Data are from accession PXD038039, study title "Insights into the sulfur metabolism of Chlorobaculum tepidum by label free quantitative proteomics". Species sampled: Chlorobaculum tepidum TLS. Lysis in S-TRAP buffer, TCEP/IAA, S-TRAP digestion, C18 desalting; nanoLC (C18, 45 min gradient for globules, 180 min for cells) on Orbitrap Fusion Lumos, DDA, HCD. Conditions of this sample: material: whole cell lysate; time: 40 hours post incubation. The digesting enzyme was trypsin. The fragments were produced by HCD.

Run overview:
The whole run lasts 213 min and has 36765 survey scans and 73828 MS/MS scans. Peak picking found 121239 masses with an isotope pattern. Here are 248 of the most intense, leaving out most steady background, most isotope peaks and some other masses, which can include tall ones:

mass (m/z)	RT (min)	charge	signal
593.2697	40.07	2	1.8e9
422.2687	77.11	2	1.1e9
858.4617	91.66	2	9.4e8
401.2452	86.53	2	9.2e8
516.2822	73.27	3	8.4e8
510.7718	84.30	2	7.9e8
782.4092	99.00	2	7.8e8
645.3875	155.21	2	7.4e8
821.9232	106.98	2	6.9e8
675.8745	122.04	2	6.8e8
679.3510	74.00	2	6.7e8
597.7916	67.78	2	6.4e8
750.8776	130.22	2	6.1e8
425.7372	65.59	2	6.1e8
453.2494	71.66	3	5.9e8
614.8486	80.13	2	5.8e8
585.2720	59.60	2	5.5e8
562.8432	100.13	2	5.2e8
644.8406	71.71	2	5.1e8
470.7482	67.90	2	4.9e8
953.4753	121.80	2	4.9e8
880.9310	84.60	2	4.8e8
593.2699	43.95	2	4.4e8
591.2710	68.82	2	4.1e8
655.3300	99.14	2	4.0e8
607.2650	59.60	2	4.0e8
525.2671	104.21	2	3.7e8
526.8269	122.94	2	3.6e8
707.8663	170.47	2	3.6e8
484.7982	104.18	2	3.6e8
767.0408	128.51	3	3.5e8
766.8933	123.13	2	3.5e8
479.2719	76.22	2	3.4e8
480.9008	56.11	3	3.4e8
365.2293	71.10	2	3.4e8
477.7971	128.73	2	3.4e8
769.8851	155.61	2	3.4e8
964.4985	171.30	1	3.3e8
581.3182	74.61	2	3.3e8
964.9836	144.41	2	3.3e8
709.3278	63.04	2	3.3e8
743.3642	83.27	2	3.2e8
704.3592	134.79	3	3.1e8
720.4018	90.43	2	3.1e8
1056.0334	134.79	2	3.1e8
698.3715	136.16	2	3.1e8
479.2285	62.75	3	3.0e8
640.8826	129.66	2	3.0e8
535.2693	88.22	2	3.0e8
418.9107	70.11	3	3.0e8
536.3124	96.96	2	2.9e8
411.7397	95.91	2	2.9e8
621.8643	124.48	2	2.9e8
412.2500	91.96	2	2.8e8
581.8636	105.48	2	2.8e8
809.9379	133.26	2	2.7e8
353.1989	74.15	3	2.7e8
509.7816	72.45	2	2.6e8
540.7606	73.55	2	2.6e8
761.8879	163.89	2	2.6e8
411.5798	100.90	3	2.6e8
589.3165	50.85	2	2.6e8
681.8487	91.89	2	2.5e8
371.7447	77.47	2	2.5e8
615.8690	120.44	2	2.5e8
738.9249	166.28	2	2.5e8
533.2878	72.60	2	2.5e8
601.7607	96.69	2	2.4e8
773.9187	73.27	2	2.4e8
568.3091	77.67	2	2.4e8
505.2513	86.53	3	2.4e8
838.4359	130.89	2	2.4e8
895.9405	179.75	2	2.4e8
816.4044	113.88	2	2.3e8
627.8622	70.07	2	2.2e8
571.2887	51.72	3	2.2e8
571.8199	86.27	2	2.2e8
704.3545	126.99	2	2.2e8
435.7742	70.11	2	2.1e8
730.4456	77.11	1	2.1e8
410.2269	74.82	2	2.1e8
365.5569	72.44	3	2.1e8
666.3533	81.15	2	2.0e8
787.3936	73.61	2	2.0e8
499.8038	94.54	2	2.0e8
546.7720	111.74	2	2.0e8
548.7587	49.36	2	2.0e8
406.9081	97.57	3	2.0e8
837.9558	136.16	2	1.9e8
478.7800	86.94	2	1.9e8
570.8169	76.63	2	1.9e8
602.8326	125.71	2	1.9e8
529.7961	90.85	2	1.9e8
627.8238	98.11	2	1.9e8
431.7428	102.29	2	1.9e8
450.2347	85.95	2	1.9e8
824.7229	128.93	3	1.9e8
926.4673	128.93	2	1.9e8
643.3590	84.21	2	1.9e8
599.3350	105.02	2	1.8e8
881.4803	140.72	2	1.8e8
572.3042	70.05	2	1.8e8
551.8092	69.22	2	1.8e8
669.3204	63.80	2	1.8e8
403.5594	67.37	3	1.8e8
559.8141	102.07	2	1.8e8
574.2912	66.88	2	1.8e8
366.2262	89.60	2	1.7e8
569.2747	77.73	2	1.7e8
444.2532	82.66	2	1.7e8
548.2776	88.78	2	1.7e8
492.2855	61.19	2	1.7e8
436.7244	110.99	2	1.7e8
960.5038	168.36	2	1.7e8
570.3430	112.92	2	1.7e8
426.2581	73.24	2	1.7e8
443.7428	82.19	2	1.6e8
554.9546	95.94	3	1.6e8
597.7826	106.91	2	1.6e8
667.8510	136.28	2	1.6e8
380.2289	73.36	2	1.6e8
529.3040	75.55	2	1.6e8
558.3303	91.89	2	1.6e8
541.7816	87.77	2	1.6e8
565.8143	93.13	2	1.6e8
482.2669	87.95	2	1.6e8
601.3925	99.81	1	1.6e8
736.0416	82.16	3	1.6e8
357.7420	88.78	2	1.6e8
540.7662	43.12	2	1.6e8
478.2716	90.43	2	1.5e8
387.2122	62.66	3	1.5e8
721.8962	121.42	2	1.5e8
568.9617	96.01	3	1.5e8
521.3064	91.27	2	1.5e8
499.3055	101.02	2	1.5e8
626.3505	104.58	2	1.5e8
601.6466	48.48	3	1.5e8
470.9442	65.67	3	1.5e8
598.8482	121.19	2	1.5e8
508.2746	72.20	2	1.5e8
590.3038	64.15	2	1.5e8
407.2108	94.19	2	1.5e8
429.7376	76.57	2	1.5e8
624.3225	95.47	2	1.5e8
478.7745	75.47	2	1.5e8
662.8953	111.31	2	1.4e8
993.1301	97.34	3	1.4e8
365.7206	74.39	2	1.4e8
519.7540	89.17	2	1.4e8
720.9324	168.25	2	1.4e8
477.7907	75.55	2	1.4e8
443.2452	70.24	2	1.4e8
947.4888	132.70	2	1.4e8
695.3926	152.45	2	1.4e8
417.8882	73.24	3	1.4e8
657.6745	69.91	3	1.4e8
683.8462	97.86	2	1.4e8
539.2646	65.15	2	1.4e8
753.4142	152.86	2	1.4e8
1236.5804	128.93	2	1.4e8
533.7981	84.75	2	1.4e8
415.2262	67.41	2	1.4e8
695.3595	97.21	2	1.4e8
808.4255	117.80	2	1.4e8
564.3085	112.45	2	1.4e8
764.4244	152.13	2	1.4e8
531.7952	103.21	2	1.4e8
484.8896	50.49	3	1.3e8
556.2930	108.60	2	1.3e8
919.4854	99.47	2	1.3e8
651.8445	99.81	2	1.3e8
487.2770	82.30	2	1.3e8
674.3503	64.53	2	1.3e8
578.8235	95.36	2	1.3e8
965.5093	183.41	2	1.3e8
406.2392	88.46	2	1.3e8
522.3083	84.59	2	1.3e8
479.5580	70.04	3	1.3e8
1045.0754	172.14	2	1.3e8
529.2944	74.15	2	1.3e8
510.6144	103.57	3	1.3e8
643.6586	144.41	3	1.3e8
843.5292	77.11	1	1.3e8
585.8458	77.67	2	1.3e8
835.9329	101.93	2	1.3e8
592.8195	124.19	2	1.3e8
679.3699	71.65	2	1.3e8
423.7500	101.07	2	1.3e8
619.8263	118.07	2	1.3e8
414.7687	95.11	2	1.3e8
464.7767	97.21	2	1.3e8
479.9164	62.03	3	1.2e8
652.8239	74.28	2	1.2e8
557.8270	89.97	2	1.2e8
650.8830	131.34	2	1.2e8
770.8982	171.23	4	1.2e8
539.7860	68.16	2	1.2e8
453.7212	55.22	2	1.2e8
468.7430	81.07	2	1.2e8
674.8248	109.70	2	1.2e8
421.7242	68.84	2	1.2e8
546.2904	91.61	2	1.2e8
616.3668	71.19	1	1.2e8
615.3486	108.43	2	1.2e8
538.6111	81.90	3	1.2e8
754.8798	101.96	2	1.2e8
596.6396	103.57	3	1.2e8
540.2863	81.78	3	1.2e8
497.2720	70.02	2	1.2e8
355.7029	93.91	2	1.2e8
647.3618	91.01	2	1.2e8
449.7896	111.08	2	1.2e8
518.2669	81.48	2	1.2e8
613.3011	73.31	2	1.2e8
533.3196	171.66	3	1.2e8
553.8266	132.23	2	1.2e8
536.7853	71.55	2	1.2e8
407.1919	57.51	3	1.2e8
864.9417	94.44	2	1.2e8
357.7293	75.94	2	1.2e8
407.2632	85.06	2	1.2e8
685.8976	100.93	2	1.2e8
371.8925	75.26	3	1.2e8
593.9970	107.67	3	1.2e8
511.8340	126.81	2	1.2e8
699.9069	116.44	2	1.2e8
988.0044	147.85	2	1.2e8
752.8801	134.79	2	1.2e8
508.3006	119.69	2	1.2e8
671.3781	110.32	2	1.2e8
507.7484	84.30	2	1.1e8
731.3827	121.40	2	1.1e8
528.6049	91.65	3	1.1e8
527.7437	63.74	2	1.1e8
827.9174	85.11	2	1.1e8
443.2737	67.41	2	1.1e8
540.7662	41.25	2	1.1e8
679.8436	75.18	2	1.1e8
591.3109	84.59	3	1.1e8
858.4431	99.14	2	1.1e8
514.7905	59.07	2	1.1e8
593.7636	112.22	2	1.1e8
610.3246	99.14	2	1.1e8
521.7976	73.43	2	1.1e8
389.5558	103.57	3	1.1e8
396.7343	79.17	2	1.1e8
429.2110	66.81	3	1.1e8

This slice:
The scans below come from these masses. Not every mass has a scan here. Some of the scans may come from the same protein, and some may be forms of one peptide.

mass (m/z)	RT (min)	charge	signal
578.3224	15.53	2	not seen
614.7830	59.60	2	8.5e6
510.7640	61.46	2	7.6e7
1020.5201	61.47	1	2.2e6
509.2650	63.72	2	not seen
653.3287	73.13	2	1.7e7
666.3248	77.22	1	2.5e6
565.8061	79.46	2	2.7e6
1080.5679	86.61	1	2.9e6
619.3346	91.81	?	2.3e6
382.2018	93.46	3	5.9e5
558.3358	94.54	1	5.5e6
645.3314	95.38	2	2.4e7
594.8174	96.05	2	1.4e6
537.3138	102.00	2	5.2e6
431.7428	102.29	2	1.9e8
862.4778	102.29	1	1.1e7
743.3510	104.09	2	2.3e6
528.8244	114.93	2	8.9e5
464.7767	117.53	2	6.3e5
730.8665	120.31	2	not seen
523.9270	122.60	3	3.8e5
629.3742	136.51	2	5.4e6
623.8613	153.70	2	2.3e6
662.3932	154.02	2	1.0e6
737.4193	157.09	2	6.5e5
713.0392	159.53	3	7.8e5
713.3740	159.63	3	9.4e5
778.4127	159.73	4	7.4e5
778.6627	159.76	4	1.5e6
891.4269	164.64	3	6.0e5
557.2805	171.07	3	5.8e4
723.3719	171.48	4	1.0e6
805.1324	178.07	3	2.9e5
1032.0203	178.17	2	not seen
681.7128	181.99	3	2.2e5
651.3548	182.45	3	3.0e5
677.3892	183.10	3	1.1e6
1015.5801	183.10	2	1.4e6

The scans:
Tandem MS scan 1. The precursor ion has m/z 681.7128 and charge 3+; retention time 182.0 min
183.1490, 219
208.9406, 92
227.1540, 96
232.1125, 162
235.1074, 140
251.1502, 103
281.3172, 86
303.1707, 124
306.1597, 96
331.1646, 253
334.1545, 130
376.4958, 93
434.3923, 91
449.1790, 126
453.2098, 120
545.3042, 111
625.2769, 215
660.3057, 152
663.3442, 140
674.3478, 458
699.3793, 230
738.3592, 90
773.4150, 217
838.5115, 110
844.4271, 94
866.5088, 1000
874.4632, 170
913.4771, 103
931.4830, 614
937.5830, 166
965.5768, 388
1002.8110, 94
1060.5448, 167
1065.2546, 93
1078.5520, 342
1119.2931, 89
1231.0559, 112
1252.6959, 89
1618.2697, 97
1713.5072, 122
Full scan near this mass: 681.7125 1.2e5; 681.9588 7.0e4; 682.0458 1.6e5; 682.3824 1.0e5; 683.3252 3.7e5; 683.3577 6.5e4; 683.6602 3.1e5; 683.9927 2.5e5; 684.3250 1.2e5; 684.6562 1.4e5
Proposed peptide: AVRPILSEVFGTVEEQLR
Estimated probability: 0.90
Source protein: Glycerophosphoryl diester phosphodiesterase (ugpQ, Q8KG89)
Annotation:
545.30 → y4
674.35 → y5
773.42 → y6
838.51 → a8
866.51 → b8
874.46 → y7
913.48 → y8-H2O
931.48 → y8
937.58 → a9
965.58 → b9
1060.54 → y9-H2O
1078.55 → y9
1252.70 → b12-H2O

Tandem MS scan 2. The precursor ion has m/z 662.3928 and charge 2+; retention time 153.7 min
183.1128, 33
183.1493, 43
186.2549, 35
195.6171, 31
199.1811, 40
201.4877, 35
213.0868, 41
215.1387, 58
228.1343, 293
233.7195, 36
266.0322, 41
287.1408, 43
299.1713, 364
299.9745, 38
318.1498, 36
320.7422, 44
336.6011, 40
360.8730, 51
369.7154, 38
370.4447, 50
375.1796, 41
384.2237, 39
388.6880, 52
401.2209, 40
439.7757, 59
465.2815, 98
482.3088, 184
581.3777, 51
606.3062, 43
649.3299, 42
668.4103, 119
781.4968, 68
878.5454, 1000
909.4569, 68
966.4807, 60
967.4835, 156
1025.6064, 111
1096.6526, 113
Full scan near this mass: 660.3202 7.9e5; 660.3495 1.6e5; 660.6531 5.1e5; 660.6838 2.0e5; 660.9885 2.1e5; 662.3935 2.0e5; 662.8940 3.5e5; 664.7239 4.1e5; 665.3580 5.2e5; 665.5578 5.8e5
Proposed peptide: LNAFPLSVPPLR
Estimated probability: 0.99
Source protein: Sigma-54-dependent transcriptional regulator (CT0108, Q8KG60)
Annotation:
228.13 → b2
299.17 → b3
439.78 → y8 2+
465.28 → y4-NH3
482.31 → y4
581.38 → y5
668.41 → y6
781.50 → y7
878.55 → y8
1025.61 → y9
1096.65 → y10

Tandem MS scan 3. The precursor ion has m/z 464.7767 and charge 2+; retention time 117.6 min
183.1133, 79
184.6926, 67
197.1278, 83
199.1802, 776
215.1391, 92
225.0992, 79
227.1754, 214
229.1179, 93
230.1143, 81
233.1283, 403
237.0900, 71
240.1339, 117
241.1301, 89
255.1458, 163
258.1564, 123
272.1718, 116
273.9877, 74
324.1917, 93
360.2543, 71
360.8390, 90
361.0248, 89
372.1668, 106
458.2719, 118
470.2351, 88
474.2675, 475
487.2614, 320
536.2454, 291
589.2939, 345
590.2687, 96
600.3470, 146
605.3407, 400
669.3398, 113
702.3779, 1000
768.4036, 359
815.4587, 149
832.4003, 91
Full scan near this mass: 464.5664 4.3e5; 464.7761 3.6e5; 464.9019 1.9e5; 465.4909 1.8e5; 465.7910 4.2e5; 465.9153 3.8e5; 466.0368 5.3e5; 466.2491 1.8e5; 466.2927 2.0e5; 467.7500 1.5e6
Proposed peptide: LILDALDR
Estimated probability: 0.99
Source protein: Sigma-54-dependent transcriptional regulator (CT0108, Q8KG60)
Annotation:
199.18 → a2
227.18 → b2
229.12 → internal-LD
474.27 → y4
589.29 → y5
702.38 → y6
815.46 → y7

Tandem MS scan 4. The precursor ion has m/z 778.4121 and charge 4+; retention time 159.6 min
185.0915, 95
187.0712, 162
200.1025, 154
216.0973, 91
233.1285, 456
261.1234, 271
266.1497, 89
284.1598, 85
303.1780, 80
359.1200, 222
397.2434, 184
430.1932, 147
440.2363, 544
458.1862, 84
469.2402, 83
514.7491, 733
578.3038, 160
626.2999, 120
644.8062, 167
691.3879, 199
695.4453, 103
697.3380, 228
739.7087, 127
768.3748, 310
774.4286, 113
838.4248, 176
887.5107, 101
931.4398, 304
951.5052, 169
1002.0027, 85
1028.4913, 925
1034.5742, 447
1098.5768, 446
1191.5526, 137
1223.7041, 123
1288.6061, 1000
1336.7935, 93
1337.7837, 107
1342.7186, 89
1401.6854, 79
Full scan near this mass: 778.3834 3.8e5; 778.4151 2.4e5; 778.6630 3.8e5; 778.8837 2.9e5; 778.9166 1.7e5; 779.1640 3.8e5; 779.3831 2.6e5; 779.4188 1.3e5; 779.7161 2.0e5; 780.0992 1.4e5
Proposed peptide: AGASSLAELTNLGKPSVLIPYPYAAADHQR
Estimated probability: 0.90
Source protein: UDP-N-acetylglucosamine--N-acetylmuramyl-(pentapeptide) pyrophosphoryl-undecaprenol N-acetylglucosamine transferase (murG, Q8KGD4)
Annotation:
185.09 → internal-PS
187.07 → internal-AD
200.10 → b3
216.10 → internal-TN
233.13 → internal-PY-CO
261.12 → internal-PY
266.15 → internal-PSV-H2O
284.16 → internal-PSV
303.18 → y2
397.24 → internal-PSVL
440.24 → y3
469.24 → b6-H2O
514.75 → y9 2+
626.30 → y5
644.81 → y11 2+
697.34 → y6
768.37 → y7
931.44 → y8
1028.49 → y9
1191.55 → y10
1288.61 → y11
1401.69 → y12

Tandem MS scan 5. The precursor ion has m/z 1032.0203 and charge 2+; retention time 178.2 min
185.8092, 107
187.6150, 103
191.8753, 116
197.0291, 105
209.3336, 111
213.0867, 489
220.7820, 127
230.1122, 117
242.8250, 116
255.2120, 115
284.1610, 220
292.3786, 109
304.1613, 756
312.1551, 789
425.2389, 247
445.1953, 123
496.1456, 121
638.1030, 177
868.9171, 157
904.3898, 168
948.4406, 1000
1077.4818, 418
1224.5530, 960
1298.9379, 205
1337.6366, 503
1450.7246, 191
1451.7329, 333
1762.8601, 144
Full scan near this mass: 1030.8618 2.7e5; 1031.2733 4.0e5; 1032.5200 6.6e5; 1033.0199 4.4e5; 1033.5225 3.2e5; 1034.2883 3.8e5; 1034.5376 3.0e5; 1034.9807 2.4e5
Proposed peptide: TSIPDVLLFEPEVFGDER
Estimated probability: 0.90
Source protein: dTDP-4-dehydrorhamnose 3,5-epimerase (rfbC, Q8KFM0)
Annotation:
213.09 → internal-PD
284.16 → b3-H2O
304.16 → y2
312.16 → internal-PDV
425.24 → internal-IPDV
948.44 → y8
1077.48 → y9
1224.55 → y10
1337.64 → y11
1450.72 → y12
1451.73 → y12 isotope

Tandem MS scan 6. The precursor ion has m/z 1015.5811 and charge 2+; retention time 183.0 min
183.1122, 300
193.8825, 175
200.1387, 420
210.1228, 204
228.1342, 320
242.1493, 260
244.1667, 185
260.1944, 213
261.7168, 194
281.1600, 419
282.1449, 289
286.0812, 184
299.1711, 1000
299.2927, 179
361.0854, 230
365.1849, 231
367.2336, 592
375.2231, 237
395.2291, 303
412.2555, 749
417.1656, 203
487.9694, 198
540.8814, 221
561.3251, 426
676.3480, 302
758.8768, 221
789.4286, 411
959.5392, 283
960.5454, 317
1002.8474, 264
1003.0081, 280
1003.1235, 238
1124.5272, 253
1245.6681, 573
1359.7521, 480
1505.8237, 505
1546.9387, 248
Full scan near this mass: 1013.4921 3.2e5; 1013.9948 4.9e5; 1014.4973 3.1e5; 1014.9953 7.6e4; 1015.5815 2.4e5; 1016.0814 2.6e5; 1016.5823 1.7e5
Proposed peptide: QVAIIFIGTQGLLDSVDLK
Estimated probability: 0.99
Source protein: ATP synthase subunit alpha (atpA, Q8KAW8)
Annotation:
200.14 → a2
210.12 → b2-H2O
228.13 → b2
260.19 → y2
281.16 → b3-H2O
282.14 → b3-NH3
299.17 → b3
375.22 → y3
395.23 → b4-NH3
412.26 → b4
561.33 → y5
676.35 → y6
789.43 → y7
959.54 → y9
960.55 → y9 isotope
1245.67 → y12
1505.82 → y14

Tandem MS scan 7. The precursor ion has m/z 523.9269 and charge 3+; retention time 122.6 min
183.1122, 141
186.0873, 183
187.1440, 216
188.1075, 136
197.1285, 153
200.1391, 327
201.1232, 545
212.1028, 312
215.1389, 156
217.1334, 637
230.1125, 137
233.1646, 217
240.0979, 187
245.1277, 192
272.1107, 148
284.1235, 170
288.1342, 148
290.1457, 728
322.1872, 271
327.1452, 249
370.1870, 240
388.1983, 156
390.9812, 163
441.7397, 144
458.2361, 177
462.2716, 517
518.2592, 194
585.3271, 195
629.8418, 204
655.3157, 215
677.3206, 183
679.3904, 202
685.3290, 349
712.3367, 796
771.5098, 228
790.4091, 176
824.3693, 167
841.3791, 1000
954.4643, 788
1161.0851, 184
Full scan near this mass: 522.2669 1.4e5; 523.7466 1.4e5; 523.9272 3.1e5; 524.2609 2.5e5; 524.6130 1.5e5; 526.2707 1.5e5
Proposed peptide: SIAGTWLEGHLDDR
Estimated probability: 0.99
Source protein: Sigma-54-dependent transcriptional regulator (CT0108, Q8KG60)
Annotation:
183.11 → b2-H2O
201.12 → b2
212.10 → internal-AGT-H2O
230.11 → internal-AGT
288.13 → internal-TW
290.15 → y2
458.24 → internal-GTWL
518.26 → y4
655.32 → y5
685.33 → y12 2+
712.34 → y6
841.38 → y7
954.46 → y8

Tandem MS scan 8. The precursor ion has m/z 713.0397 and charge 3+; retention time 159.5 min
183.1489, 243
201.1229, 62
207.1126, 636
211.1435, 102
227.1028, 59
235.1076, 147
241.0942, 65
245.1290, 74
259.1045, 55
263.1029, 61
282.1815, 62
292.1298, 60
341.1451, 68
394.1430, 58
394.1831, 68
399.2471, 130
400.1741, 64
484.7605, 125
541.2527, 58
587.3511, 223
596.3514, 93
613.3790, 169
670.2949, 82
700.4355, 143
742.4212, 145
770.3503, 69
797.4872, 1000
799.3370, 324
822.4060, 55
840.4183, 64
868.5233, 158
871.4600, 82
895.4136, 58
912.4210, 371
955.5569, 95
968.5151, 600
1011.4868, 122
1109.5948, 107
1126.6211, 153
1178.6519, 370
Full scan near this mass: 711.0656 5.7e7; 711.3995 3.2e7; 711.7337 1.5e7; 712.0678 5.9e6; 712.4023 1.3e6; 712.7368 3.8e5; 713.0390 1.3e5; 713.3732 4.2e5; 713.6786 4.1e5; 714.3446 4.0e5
Proposed peptide: AAHNFEEIVGNSAPLAEVLR
Estimated probability: 0.99
Source protein: Sigma-54-dependent transcriptional regulator (CT0108, Q8KG60)
Annotation:
183.15 → internal-PL-CO
211.14 → internal-PL
241.09 → internal-GNS-H2O
259.10 → internal-GNS
282.18 → internal-APL
394.18 → b4
399.25 → y7 2+
400.17 → b7 2+
541.25 → b5
587.35 → y5
670.29 → b6
700.44 → y6
797.49 → y7
799.34 → b7
868.52 → y8
912.42 → b8
955.56 → y9
1011.49 → b9
1109.59 → y11-NH3
1126.62 → y11
Probable co-eluting peptide: SFGEMFDFPLPEEPNVRK, charge 3, m/z 713.68; its peaks: b2 235.11, b3 292.13, y5 613.38, y6 742.42, y7 871.46, y8 968.52, y10 1178.65

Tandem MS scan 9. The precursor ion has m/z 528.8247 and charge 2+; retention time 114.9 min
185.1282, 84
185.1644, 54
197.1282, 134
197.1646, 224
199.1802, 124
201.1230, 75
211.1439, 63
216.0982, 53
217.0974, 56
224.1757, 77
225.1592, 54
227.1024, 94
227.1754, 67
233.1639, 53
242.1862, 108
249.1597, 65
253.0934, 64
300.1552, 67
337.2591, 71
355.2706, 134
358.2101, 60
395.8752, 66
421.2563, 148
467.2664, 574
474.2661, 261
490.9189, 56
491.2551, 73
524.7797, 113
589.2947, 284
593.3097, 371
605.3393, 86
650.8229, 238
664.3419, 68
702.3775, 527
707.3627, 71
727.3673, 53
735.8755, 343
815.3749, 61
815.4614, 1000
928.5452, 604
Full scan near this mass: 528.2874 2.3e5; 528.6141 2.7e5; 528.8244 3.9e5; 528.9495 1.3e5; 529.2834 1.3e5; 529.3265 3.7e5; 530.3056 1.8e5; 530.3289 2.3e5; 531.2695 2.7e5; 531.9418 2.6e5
Relative to scan 3, this peptide measures about 128.10 Da heavier. Shared peaks include that scan's y4, y5, y6 and y7. Moved by the same mass: scan 3's b2 to 355.27 (b3 here).
Proposed peptide: KLILDALDR
Estimated probability: 0.99
Source protein: Sigma-54-dependent transcriptional regulator (CT0108, Q8KG60)
Annotation:
185.13 → internal-AL
199.18 → internal-LI-CO
224.18 → b2-H2O
225.16 → b2-NH3
227.18 → internal-LI
242.19 → b2
300.16 → internal-LDA
337.26 → b3-H2O
355.27 → b3
474.27 → y4
589.29 → y5
702.38 → y6
815.46 → y7
928.55 → y8

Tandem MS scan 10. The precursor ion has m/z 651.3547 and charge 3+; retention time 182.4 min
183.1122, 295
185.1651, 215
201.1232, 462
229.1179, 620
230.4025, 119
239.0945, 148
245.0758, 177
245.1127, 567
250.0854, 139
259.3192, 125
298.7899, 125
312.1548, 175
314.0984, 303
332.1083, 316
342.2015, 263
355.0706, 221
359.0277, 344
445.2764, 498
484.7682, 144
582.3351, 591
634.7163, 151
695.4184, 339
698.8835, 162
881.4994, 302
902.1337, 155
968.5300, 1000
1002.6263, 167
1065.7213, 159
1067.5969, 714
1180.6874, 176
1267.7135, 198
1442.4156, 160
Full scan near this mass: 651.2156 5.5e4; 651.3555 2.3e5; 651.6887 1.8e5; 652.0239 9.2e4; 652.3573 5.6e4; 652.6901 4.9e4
Proposed peptide: LDLVDESLVSWLHGLGAK
Estimated probability: 0.99
Source protein: Glycerophosphoryl diester phosphodiesterase (ugpQ, Q8KG89)
Annotation:
201.12 → a2
229.12 → b2
245.08 → internal-DE
314.10 → internal-DES-H2O
332.11 → internal-DES
342.20 → b3
445.28 → y5
484.77 → y9 2+
582.34 → y6
695.42 → y7
698.88 → y13 2+
881.50 → y8
968.53 → y9
1067.60 → y10
1180.69 → y11
1267.71 → y12

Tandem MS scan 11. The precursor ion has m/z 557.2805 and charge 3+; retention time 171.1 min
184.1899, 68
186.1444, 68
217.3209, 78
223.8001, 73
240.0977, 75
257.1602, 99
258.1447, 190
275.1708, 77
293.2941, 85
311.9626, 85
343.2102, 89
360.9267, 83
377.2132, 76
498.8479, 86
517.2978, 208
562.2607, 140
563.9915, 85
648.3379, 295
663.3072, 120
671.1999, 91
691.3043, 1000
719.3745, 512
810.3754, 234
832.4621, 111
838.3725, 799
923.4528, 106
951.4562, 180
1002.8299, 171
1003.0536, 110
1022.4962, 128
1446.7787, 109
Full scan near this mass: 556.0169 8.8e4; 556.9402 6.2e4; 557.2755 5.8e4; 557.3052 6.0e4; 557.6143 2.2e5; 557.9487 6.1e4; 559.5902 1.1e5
Proposed peptide: RFEEEFLAMLEQK
Estimated probability: 0.99
Source protein: ATP synthase subunit alpha (atpA, Q8KAW8)
Annotation:
257.16 → y2-H2O
258.14 → y2-NH3
275.17 → y2
517.30 → y4
562.26 → b4
648.34 → y5
663.31 → a5
691.30 → b5
719.37 → y6
810.38 → a6
832.46 → y7
838.37 → b6
951.46 → b7
1022.50 → b8

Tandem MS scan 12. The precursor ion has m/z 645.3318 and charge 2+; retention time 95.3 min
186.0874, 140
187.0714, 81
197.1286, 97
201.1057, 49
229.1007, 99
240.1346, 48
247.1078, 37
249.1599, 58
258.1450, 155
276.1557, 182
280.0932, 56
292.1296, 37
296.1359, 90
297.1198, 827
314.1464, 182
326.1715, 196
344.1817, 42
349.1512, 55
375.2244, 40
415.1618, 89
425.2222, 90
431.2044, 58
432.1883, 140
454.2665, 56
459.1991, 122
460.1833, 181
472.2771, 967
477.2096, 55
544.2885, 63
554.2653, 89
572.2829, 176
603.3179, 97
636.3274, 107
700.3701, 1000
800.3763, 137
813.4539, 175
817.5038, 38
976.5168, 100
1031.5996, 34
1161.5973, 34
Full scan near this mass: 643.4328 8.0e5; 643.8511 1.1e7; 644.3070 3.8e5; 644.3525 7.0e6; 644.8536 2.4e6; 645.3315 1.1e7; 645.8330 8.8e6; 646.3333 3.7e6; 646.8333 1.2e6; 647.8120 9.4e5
Proposed peptide: QGQYIPMPVEK
Estimated probability: 0.99
Source protein: ATP synthase subunit alpha (atpA, Q8KAW8)
Annotation:
186.09 → b2
197.13 → internal-PV
201.11 → internal-PM-CO
229.10 → internal-PM
258.15 → y2-H2O
276.16 → y2
292.13 → internal-QY
296.14 → b3-H2O
297.12 → b3-NH3
314.15 → b3
326.17 → internal-PVE
349.15 → internal-GQY
375.22 → y3
425.22 → internal-PMPV
454.27 → y4-H2O
459.20 → b4-H2O
460.18 → b4-NH3
472.28 → y4
477.21 → b4
554.27 → internal-PMPVE
572.28 → b5-H2O
603.32 → y5
636.33 → precursor-H2O 2+
700.37 → y6
800.38 → b7-H2O
813.45 → y7
976.52 → y8
1161.60 → y10

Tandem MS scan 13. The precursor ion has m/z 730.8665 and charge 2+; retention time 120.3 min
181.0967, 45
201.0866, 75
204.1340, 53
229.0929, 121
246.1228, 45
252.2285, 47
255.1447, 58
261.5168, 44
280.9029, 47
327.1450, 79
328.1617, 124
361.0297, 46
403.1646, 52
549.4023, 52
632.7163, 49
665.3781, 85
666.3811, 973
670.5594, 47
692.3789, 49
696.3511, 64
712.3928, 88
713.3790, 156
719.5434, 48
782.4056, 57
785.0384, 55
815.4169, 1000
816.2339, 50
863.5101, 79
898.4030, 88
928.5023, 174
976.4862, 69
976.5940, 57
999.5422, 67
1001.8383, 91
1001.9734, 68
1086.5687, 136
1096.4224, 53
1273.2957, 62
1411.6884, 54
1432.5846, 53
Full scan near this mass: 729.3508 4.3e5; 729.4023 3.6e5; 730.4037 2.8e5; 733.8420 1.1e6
Proposed peptide: TSWSALPGGAFNPR
Estimated probability: 0.90
Source protein: Uncharacterized protein (CT0277, Q8KFP5)
Annotation:
255.14 → y2-NH3
815.42 → y8
928.50 → y9
999.54 → y10
1086.57 → y11

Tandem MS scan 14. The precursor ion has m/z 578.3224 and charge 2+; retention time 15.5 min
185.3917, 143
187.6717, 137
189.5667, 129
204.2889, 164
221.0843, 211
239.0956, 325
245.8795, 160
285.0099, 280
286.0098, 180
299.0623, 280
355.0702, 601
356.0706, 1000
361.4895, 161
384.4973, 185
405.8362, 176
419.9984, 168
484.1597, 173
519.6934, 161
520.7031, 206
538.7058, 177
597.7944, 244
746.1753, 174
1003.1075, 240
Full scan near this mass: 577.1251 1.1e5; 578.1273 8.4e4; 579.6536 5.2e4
Proposed peptide: no reliable match

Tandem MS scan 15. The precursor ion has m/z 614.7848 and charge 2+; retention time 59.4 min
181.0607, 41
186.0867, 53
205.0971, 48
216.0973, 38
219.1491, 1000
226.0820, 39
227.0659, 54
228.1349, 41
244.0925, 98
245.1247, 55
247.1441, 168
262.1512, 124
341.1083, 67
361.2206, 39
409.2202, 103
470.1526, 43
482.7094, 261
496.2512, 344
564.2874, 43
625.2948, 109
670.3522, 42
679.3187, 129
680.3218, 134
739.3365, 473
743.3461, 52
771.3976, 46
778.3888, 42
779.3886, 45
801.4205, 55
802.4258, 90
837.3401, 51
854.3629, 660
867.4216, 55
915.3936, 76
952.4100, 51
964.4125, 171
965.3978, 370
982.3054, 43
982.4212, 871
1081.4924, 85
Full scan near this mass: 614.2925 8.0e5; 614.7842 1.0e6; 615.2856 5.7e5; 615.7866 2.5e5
Proposed peptide: FVQDNESFSR
Estimated probability: 0.99
Source protein: dTDP-4-dehydrorhamnose 3,5-epimerase (rfbC, Q8KFM0)
Annotation:
216.10 → internal-QD-CO
219.15 → a2
228.13 → internal-VQ
244.09 → internal-QD
245.12 → y2-NH3
247.14 → b2
262.15 → y2
409.22 → y3
482.71 → y8-H2O 2+
496.25 → y4
625.29 → y5
739.34 → y6
837.34 → y7-NH3
854.36 → y7
964.41 → y8-H2O
965.40 → y8-NH3
982.42 → y8
1081.49 → y9

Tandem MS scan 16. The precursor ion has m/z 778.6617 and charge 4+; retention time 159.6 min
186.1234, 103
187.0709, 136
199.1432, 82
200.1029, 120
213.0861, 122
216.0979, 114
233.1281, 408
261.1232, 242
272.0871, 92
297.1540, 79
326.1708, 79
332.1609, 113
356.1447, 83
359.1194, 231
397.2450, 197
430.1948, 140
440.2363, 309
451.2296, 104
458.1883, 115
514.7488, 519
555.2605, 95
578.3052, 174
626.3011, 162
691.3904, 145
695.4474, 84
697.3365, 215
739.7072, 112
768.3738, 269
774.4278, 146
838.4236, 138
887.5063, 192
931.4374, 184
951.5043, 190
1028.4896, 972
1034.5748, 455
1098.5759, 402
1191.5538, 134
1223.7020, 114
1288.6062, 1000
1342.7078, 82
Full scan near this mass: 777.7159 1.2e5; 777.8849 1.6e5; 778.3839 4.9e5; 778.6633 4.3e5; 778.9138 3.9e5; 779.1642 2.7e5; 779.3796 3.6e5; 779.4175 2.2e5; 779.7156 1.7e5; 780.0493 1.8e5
Proposed peptide: AGASSLAELTNLGKPSVLIPYPYAAADHQR isolated at M+1
Estimated probability: 0.85
Close rivals: another sequence or form, 0.15
Source protein: UDP-N-acetylglucosamine--N-acetylmuramyl-(pentapeptide) pyrophosphoryl-undecaprenol N-acetylglucosamine transferase (murG, Q8KGD4)
Annotation:
186.12 → internal-GK
187.07 → internal-AD
200.10 → b3
216.10 → internal-TN
233.13 → internal-PY-CO
261.12 → internal-PY
332.16 → internal-PYA
397.25 → internal-PSVL
440.24 → y3
514.75 → y9 2+
555.26 → y4
626.30 → y5
697.34 → y6
768.37 → y7
931.44 → y8
1028.49 → y9
1191.55 → y10
1288.61 → y11

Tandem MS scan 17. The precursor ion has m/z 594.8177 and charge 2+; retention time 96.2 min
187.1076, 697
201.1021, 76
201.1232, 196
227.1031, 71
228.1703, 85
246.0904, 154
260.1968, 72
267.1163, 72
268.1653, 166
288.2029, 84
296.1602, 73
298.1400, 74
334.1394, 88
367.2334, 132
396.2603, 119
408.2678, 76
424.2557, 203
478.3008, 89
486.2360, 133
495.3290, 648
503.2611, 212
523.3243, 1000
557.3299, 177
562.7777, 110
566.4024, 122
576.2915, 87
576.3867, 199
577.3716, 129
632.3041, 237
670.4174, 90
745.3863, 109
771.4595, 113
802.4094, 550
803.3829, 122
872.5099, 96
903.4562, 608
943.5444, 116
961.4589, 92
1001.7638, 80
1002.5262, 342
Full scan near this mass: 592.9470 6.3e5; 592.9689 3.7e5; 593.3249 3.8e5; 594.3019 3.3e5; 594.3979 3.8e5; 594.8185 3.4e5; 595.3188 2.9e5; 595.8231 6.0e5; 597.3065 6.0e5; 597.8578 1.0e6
Proposed peptide: MNATTLPEALK
Estimated probability: 0.90
Source protein: Sigma-54-dependent transcriptional regulator (CT0108, Q8KG60)
Annotation:
246.09 → b2
260.20 → y2
557.33 → y5
632.30 → b6
670.42 → y6
771.46 → y7
872.51 → y8
943.54 → y9

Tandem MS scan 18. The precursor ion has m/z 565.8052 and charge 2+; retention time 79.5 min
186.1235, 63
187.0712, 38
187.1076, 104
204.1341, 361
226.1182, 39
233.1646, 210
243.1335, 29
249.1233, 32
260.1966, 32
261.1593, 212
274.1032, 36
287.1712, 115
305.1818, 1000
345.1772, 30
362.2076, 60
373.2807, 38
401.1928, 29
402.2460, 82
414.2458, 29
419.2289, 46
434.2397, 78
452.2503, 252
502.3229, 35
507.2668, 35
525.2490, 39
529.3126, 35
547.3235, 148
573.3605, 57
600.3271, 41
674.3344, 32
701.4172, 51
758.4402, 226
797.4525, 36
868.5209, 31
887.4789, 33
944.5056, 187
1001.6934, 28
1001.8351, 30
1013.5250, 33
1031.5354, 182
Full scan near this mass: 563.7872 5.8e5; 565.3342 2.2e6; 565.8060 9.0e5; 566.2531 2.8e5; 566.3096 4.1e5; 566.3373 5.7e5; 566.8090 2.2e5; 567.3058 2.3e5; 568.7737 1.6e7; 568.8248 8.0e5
Proposed peptide: VSGEGGAAELLK
Estimated probability: 0.99
Source protein: Sigma-54-dependent transcriptional regulator (CT0108, Q8KG60)
Annotation:
187.11 → b2
226.12 → b3-H2O
260.20 → y2
274.10 → internal-SGE
373.28 → y3
502.32 → y4
507.27 → y11-H2O 2+
573.36 → y5
701.42 → y7
758.44 → y8
887.48 → y9
944.51 → y10
1013.53 → y11-H2O
1031.54 → y11

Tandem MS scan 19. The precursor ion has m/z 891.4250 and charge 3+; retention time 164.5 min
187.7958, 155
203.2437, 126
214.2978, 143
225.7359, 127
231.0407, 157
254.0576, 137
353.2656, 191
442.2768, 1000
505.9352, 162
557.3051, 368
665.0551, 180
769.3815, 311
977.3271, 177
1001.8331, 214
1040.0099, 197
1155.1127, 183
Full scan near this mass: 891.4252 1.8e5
Proposed peptide: GSGSSFAPFSPLEHLEM(+15.99)LPDDPVAR
Estimated probability: 0.60
Close rivals: another sequence or form, 0.40
Source protein: Sigma-54-dependent transcriptional regulator (CT0108, Q8KG60), if the peptide is right
Annotation:
442.28 → y4
557.31 → y5
769.38 → y7
1040.01 → y18 2+

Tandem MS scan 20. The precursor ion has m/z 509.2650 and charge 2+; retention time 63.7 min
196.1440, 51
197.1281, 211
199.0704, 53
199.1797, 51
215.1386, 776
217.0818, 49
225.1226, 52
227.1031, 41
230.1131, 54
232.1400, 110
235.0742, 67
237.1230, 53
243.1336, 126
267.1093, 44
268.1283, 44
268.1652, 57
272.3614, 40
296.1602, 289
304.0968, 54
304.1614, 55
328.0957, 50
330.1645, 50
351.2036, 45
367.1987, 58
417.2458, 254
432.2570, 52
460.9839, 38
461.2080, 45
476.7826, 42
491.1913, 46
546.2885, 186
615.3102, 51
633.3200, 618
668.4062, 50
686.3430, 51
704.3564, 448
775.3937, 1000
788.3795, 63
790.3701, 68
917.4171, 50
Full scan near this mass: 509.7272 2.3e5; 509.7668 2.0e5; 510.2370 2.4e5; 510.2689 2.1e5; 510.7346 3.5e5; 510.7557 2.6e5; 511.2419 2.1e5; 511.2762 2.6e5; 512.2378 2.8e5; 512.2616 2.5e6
Proposed peptide: EIAASELER
Estimated probability: 0.99
Source protein: Glycerophosphoryl diester phosphodiesterase (ugpQ, Q8KG89)
Annotation:
199.07 → internal-SE-H2O
215.14 → a2
217.08 → internal-SE
225.12 → b2-H2O
230.11 → internal-AAS
243.13 → b2
296.16 → b3-H2O
304.16 → y2
330.16 → internal-SEL
367.20 → b4-H2O
417.25 → y3
546.29 → y4
615.31 → y5-H2O
633.32 → y5
686.34 → y6-H2O
704.36 → y6
775.39 → y7

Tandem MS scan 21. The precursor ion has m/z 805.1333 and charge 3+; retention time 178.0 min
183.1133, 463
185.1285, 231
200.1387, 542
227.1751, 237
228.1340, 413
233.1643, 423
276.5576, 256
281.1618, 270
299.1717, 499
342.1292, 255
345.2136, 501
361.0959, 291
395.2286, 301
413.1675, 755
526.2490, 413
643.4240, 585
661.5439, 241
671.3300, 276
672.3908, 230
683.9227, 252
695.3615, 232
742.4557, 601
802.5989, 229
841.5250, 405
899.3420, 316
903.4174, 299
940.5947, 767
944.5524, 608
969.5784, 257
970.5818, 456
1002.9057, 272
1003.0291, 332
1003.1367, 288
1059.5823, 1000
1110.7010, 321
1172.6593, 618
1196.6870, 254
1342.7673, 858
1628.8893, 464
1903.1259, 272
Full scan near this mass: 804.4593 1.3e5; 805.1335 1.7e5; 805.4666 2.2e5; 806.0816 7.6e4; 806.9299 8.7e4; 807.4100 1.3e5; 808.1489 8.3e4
Compared with scan 6, the neutral mass is about 383.23 Da heavier. Recurring here: that scan's b2 and b3. Moved by the same mass: that scan's y2 to 643.42 (y5 here), y5 to 944.55 (y8 here), y6 to 1059.58 (y9 here), y7 to 1172.66 (y10 here), y9 to 1342.77 (y12 here).
Proposed peptide: QVAIIFIGTQGLLDSVDLKQVR
Estimated probability: 0.90
Source protein: ATP synthase subunit alpha (atpA, Q8KAW8)
Annotation:
200.14 → a2
228.13 → b2
281.16 → b3-H2O
299.17 → b3
395.23 → b4-NH3
643.42 → y5
944.55 → y8
1059.58 → y9
1172.66 → y10
1342.77 → y12
1628.89 → y15

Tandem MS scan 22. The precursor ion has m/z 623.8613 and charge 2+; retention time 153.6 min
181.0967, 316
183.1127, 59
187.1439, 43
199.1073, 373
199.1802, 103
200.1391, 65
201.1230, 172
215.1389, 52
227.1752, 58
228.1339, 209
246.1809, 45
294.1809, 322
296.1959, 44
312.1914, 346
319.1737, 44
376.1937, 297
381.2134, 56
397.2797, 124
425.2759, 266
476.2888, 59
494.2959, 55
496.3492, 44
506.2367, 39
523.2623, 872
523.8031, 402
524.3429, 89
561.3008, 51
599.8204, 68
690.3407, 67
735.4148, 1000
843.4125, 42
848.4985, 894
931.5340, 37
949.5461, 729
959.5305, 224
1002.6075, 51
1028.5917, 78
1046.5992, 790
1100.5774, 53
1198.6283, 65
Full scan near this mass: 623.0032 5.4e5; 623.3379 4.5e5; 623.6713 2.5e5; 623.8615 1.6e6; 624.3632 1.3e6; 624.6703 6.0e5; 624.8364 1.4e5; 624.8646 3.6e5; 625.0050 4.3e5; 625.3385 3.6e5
Proposed peptide: SLPTLLVFGGSR
Estimated probability: 0.99
Source protein: UDP-N-acetylglucosamine--N-acetylmuramyl-(pentapeptide) pyrophosphoryl-undecaprenol N-acetylglucosamine transferase (murG, Q8KGD4)
Annotation:
181.10 → internal-PT-H2O
183.11 → b2-H2O
187.14 → internal-TL-CO
199.11 → internal-PT
199.18 → internal-LL-CO
201.12 → b2
215.14 → internal-TL
227.18 → internal-LL
294.18 → internal-LPT-H2O
312.19 → internal-LPT
319.17 → y3
376.19 → y4
381.21 → b4-H2O
425.28 → internal-LPTL
494.30 → b5-H2O
506.24 → y5-NH3
523.26 → y5
523.80 → y10 2+
524.34 → internal-PTLLV
735.41 → y7
848.50 → y8
931.53 → y9-H2O
949.55 → y9
1028.59 → y10-H2O
1046.60 → y10

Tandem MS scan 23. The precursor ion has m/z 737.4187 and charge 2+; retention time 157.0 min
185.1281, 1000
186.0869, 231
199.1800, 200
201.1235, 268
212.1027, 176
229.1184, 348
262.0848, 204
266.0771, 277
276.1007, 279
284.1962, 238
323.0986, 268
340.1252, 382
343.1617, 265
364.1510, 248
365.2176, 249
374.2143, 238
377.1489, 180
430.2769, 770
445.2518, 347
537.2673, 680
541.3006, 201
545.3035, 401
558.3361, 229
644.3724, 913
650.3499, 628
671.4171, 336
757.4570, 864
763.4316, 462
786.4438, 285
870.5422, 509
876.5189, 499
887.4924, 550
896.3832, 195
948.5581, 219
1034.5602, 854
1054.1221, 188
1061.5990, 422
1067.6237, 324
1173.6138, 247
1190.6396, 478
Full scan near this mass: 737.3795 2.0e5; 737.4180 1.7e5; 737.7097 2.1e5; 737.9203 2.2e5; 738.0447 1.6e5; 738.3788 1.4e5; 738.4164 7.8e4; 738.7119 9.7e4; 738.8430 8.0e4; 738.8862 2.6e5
Proposed peptide: ALVENALILGDFAK
Estimated probability: 0.99
Source protein: UDP-N-acetylglucosamine--N-acetylmuramyl-(pentapeptide) pyrophosphoryl-undecaprenol N-acetylglucosamine transferase (murG, Q8KGD4)
Annotation:
185.13 → b2
201.12 → y2-NH3
284.20 → b3
343.16 → internal-VEN
365.22 → y3
537.27 → y5
650.35 → y6
763.43 → y7
876.52 → y8
1061.60 → y10
1173.61 → y11-NH3
1190.64 → y11

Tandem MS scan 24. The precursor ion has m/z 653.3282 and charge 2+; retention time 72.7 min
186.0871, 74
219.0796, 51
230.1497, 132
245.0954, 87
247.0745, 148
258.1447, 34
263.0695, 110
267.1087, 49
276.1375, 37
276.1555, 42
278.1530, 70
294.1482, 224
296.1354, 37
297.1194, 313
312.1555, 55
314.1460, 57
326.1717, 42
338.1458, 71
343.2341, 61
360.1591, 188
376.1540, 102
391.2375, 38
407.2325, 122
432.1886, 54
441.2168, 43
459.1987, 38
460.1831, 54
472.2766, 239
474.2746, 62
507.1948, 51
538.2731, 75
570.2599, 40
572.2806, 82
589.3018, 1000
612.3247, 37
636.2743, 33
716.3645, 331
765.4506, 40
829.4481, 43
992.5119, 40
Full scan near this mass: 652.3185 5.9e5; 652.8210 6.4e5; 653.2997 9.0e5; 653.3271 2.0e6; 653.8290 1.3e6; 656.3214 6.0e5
Relative to scan 12, the neutral mass is about 15.99 Da heavier. Shared peaks include that scan's b2, b3, y2 and y4. Shifted by that mass: scan 12's y6 to 716.36, y7 to 829.45, y8 to 992.51.
Proposed peptide: QGQYIPM(+15.99)PVEK
Estimated probability: 0.99
Source protein: ATP synthase subunit alpha (atpA, Q8KAW8)
Annotation:
186.09 → b2
245.10 → internal-PM(+15.99)
258.14 → y2-H2O
276.16 → y2
296.14 → b3-H2O
297.12 → b3-NH3
314.15 → b3
326.17 → internal-PVE
441.22 → internal-PM(+15.99)PV
459.20 → b4-H2O
460.18 → b4-NH3
472.28 → y4
570.26 → internal-PM(+15.99)PVE
572.28 → b5-H2O
589.30 → y10 2+
716.36 → y6
765.45 → y7-CH4SO
829.45 → y7
992.51 → y8

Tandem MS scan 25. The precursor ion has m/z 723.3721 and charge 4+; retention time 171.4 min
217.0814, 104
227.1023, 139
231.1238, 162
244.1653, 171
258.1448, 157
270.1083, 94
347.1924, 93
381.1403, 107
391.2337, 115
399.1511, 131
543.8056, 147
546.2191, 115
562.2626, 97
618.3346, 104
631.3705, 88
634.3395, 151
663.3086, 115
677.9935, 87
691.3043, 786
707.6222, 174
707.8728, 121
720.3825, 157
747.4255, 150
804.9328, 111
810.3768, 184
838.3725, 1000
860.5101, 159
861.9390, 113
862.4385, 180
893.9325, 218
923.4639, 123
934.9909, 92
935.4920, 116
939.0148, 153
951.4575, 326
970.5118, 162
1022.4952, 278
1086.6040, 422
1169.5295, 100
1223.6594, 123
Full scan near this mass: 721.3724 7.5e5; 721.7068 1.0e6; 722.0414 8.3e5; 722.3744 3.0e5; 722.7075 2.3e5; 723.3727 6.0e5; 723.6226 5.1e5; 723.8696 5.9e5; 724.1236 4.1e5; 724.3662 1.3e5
Compared with scan 11, this peptide measures about 1220.64 Da heavier. Shared peaks include that scan's b4, b5, b6, b7 and b8.
Proposed peptide: RFEEEFLAM(+15.99)LEQKHPEILSSIAEK
Estimated probability: 0.99
Source protein: ATP synthase subunit alpha (atpA, Q8KAW8)
Annotation:
227.10 → internal-PE
258.14 → y2-H2O
347.19 → y3
543.81 → y10 2+
562.26 → b4
634.34 → y6
663.31 → a5
691.30 → b5
747.43 → y7
804.93 → y14 2+
810.38 → a6
838.37 → b6
860.51 → y8
893.93 → b14-H2O 2+
923.46 → a7
934.99 → y16 2+
935.49 → y16 2+ isotope
951.46 → b7
970.51 → y17 2+
1022.50 → b8
1086.60 → y10
1169.53 → b9
1223.66 → y11

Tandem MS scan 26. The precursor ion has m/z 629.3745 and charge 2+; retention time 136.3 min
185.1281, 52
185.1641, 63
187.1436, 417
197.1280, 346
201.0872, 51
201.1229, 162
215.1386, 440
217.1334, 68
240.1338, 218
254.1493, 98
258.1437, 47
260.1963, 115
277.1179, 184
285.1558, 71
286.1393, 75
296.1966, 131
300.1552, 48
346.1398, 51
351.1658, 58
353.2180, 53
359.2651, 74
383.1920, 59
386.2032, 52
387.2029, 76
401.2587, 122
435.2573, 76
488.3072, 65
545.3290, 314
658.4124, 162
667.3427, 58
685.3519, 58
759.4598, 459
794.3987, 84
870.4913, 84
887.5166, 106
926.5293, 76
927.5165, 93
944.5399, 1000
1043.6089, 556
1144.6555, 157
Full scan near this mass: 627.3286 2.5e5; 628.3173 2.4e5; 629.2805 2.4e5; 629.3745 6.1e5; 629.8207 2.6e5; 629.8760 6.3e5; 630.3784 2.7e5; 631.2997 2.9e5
Proposed peptide: LTVGQTLGEVLK
Estimated probability: 0.99
Source protein: Peptide ABC transporter, ATP-binding protein (CT1645, Q8KBY7)
Annotation:
187.14 → a2
197.13 → b2-H2O
201.12 → internal-TV
215.14 → b2
240.13 → internal-TVG-H2O
258.14 → internal-TVG
260.20 → y2
285.16 → internal-VGQ
286.14 → internal-GEV
296.20 → b3-H2O
300.16 → internal-LGE
353.22 → b4-H2O
359.27 → y3
386.20 → internal-TVGQ
435.26 → y8-H2O 2+
488.31 → y4
545.33 → y5
658.41 → y6
759.46 → y7
870.49 → y8-NH3
887.52 → y8
926.53 → y9-H2O
927.52 → y9-NH3
944.54 → y9
1043.61 → y10
1144.66 → y11

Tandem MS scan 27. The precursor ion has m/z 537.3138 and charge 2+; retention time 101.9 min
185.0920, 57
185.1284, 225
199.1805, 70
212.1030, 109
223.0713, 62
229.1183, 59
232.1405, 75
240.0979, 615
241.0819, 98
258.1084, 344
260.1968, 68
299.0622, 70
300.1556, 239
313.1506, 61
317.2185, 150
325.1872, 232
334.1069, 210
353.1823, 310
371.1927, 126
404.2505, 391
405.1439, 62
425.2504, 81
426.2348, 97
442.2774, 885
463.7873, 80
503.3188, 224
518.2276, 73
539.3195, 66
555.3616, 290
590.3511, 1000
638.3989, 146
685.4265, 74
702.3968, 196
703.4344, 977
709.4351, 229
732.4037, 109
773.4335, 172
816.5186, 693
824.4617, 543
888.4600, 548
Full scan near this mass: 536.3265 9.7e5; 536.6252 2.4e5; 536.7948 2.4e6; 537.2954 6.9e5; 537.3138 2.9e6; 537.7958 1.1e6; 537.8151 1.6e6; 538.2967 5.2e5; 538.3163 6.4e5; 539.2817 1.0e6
Proposed peptide: EQILSVSGLK
Estimated probability: 0.99
Source protein: Peptide ABC transporter, ATP-binding protein (CT1645, Q8KBY7)
Annotation:
240.10 → b2-H2O
241.08 → b2-NH3
258.11 → b2
260.20 → y2
317.22 → y3
353.18 → b3-H2O
371.19 → b3
404.25 → y4
463.79 → y9-H2O 2+
503.32 → y5
590.35 → y6
685.43 → y7-H2O
703.43 → y7
816.52 → y8
Probable co-eluting peptide: AIDAM(+15.99)IPIGR, charge 2, m/z 536.79; its peaks: b2 185.13, y2 232.14, b3 300.16, y4 442.28, b5 518.23, y5 555.36, y6 702.40, y7 773.43, y8 888.46

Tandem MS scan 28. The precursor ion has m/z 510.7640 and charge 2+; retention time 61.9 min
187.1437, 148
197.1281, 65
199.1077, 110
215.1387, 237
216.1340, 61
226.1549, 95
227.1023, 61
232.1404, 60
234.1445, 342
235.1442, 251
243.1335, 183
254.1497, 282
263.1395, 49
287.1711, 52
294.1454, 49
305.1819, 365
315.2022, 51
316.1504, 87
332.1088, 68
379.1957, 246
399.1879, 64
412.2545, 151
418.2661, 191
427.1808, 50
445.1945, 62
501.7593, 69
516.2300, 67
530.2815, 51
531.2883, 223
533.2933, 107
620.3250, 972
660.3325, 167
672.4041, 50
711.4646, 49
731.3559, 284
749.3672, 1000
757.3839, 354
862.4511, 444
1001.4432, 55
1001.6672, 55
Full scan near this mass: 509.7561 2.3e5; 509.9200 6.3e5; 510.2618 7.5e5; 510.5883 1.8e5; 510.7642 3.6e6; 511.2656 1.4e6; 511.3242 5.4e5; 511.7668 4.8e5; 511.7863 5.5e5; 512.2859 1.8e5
Proposed peptide: GTLESDIASK
Estimated probability: 0.99
Source protein: ATP synthase subunit alpha (atpA, Q8KAW8)
Annotation:
187.14 → internal-TL-CO
197.13 → internal-TL-H2O
215.14 → internal-TL
216.13 → y2-H2O
234.14 → y2
243.13 → internal-LE
254.15 → b3-H2O
287.17 → y3-H2O
305.18 → y3
316.15 → internal-SDI
332.11 → internal-ESD
418.27 → y4
445.19 → internal-LESD
501.76 → precursor-H2O 2+
533.29 → y5
620.33 → y6
731.36 → y7-H2O
749.37 → y7
862.45 → y8

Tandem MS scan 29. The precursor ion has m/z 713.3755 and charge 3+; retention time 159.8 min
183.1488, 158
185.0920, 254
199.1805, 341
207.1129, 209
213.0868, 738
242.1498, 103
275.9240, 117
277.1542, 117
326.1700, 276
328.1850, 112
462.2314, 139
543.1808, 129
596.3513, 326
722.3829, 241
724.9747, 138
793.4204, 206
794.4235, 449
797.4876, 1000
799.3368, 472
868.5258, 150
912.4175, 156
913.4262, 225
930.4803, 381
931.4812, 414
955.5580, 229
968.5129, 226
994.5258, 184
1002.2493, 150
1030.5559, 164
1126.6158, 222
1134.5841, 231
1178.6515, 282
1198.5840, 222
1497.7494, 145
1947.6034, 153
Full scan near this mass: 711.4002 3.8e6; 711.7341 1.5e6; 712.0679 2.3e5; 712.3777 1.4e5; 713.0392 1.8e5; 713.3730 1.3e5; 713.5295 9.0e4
Proposed peptide: AAHNFEEIVGNSAPLAEVLR isolated at M+1
Estimated probability: 0.90
Source protein: Sigma-54-dependent transcriptional regulator (CT0108, Q8KG60)
Annotation:
797.49 → y7
799.34 → b7
868.53 → y8
912.42 → b8
913.43 → b8 isotope
955.56 → y9
1126.62 → y11

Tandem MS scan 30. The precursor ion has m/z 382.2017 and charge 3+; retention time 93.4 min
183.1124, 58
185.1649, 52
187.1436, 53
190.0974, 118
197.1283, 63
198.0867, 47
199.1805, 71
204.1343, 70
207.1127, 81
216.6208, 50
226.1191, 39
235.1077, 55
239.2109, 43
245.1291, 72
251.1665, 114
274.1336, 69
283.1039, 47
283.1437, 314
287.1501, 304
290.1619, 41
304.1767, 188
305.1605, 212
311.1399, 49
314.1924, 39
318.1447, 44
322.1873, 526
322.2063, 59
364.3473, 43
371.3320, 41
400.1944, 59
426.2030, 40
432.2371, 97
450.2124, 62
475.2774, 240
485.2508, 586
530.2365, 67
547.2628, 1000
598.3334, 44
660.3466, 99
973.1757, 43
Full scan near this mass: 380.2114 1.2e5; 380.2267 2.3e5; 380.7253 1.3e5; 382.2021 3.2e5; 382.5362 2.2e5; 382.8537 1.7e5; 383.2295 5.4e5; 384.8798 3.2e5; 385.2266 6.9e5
Proposed peptide: FRQDLYFR
Estimated probability: 0.99
Source protein: Sigma-54-dependent transcriptional regulator (CT0108, Q8KG60)
Annotation:
216.62 → b3 2+
274.13 → b4 2+
283.14 → internal-YF-CO
287.15 → b2-NH3
304.18 → b2
305.16 → y2-NH3
311.14 → internal-YF
322.19 → y2
400.19 → internal-RQD
432.24 → b3
485.25 → y3
530.24 → b4-NH3
547.26 → b4
598.33 → y4
660.35 → b5

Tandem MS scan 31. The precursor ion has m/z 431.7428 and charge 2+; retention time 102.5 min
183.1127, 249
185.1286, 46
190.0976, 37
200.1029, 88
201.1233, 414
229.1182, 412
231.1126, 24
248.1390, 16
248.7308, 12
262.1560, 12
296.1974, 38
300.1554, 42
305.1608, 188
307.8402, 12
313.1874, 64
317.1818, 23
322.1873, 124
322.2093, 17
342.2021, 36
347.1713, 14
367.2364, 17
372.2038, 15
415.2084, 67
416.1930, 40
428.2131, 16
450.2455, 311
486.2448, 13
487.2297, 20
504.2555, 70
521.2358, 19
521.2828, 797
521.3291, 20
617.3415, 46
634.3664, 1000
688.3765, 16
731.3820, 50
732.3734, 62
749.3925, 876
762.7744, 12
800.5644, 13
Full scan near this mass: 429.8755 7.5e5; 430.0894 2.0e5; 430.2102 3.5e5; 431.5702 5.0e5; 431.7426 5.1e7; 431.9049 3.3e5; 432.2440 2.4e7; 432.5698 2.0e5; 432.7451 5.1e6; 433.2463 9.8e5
Proposed peptide: LDLAQFR
Estimated probability: 0.99
Source protein: ATP synthase subunit alpha (atpA, Q8KAW8)
Annotation:
185.13 → internal-LA
200.10 → internal-AQ
201.12 → a2
229.12 → b2
300.16 → internal-DLA
305.16 → y2-NH3
313.19 → internal-LAQ
322.19 → y2
342.20 → b3
347.17 → internal-AQF
428.21 → internal-DLAQ
450.25 → y3
504.26 → y4-NH3
521.28 → y4
617.34 → y5-NH3
634.37 → y5
731.38 → y6-H2O
732.37 → y6-NH3
749.39 → y6

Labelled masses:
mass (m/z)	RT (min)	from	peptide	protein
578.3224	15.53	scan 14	unlabelled	-
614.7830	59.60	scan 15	FVQDNESFSR	rfbC
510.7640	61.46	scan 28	GTLESDIASK	atpA
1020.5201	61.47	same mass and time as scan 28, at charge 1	GTLESDIASK	atpA
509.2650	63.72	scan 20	EIAASELER	ugpQ
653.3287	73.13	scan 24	QGQYIPM(+15.99)PVEK	atpA
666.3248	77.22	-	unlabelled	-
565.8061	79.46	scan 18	VSGEGGAAELLK	Sigma-54-dependent transcriptional regulator (Q8KG60)
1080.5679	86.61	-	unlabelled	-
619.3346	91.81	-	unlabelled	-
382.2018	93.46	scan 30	FRQDLYFR	Sigma-54-dependent transcriptional regulator (Q8KG60)
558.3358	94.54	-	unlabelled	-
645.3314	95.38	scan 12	QGQYIPMPVEK	atpA
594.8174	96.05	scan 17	MNATTLPEALK	Sigma-54-dependent transcriptional regulator (Q8KG60)
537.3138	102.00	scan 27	EQILSVSGLK	Peptide ABC transporter, ATP-binding protein (Q8KBY7)
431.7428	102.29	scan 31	LDLAQFR	atpA
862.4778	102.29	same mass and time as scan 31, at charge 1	LDLAQFR	atpA
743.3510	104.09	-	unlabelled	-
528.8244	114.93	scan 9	KLILDALDR	Sigma-54-dependent transcriptional regulator (Q8KG60)
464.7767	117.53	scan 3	LILDALDR	Sigma-54-dependent transcriptional regulator (Q8KG60)
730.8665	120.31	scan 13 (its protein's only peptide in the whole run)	TSWSALPGGAFNPR	Uncharacterized protein (Q8KFP5) (rests on one peptide)
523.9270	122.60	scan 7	SIAGTWLEGHLDDR	Sigma-54-dependent transcriptional regulator (Q8KG60)
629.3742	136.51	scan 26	LTVGQTLGEVLK	Peptide ABC transporter, ATP-binding protein (Q8KBY7)
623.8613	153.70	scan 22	SLPTLLVFGGSR	murG
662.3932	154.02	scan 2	LNAFPLSVPPLR	Sigma-54-dependent transcriptional regulator (Q8KG60)
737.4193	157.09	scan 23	ALVENALILGDFAK	murG
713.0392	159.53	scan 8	AAHNFEEIVGNSAPLAEVLR	Sigma-54-dependent transcriptional regulator (Q8KG60)
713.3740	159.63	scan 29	AAHNFEEIVGNSAPLAEVLR isolated at M+1	Sigma-54-dependent transcriptional regulator (Q8KG60)
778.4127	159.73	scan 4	AGASSLAELTNLGKPSVLIPYPYAAADHQR	murG
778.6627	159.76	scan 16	AGASSLAELTNLGKPSVLIPYPYAAADHQR isolated at M+1	murG
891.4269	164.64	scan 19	GSGSSFAPFSPLEHLEM(+15.99)LPDDPVAR (uncertain)	Sigma-54-dependent transcriptional regulator (Q8KG60), if the peptide is right
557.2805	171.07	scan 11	RFEEEFLAMLEQK	atpA
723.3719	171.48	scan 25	RFEEEFLAM(+15.99)LEQKHPEILSSIAEK	atpA
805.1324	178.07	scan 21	QVAIIFIGTQGLLDSVDLKQVR	atpA
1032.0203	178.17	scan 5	TSIPDVLLFEPEVFGDER	rfbC
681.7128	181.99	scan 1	AVRPILSEVFGTVEEQLR	ugpQ
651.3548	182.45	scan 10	LDLVDESLVSWLHGLGAK	ugpQ
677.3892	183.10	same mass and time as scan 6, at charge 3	QVAIIFIGTQGLLDSVDLK	atpA
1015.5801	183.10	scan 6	QVAIIFIGTQGLLDSVDLK	atpA

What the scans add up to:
- Scans 1, 10 and 20: 3 peptides of Glycerophosphoryl diester phosphodiesterase (ugpQ, Q8KG89). These scans cover residues 95-112, 150-158 and 210-227 of its 267 residues.
- Scans 2, 3, 7, 8, 9, 17, 18, 29 and 30: 8 peptides of Sigma-54-dependent transcriptional regulator (CT0108, Q8KG60). These scans cover residues 22-32, 100-113, 397-416, 557-576, 677-685 and 690-701 of its 723 residues. Scan 19 may belong here too.
- Scans 4, 16, 22 and 23: 3 peptides of UDP-N-acetylglucosamine--N-acetylmuramyl-(pentapeptide) pyrophosphoryl-undecaprenol N-acetylglucosamine transferase (murG, Q8KGD4). These scans cover residues 70-83, 189-200 and 267-296 of its 364 residues.
- Scans 5 and 15: 2 peptides of dTDP-4-dehydrorhamnose 3,5-epimerase (rfbC, Q8KFM0). These scans cover residues 6-23 and 44-53 of its 185 residues.
- Scans 6, 11, 12, 21, 24, 25, 28 and 31: 7 peptides of ATP synthase subunit alpha (atpA, Q8KAW8). These scans cover residues 404-410 and 442-508 of its 526 residues.
- Scans 26 and 27: 2 peptides of Peptide ABC transporter, ATP-binding protein (CT1645, Q8KBY7). These scans cover residues 4-13 and 112-123 of its 327 residues.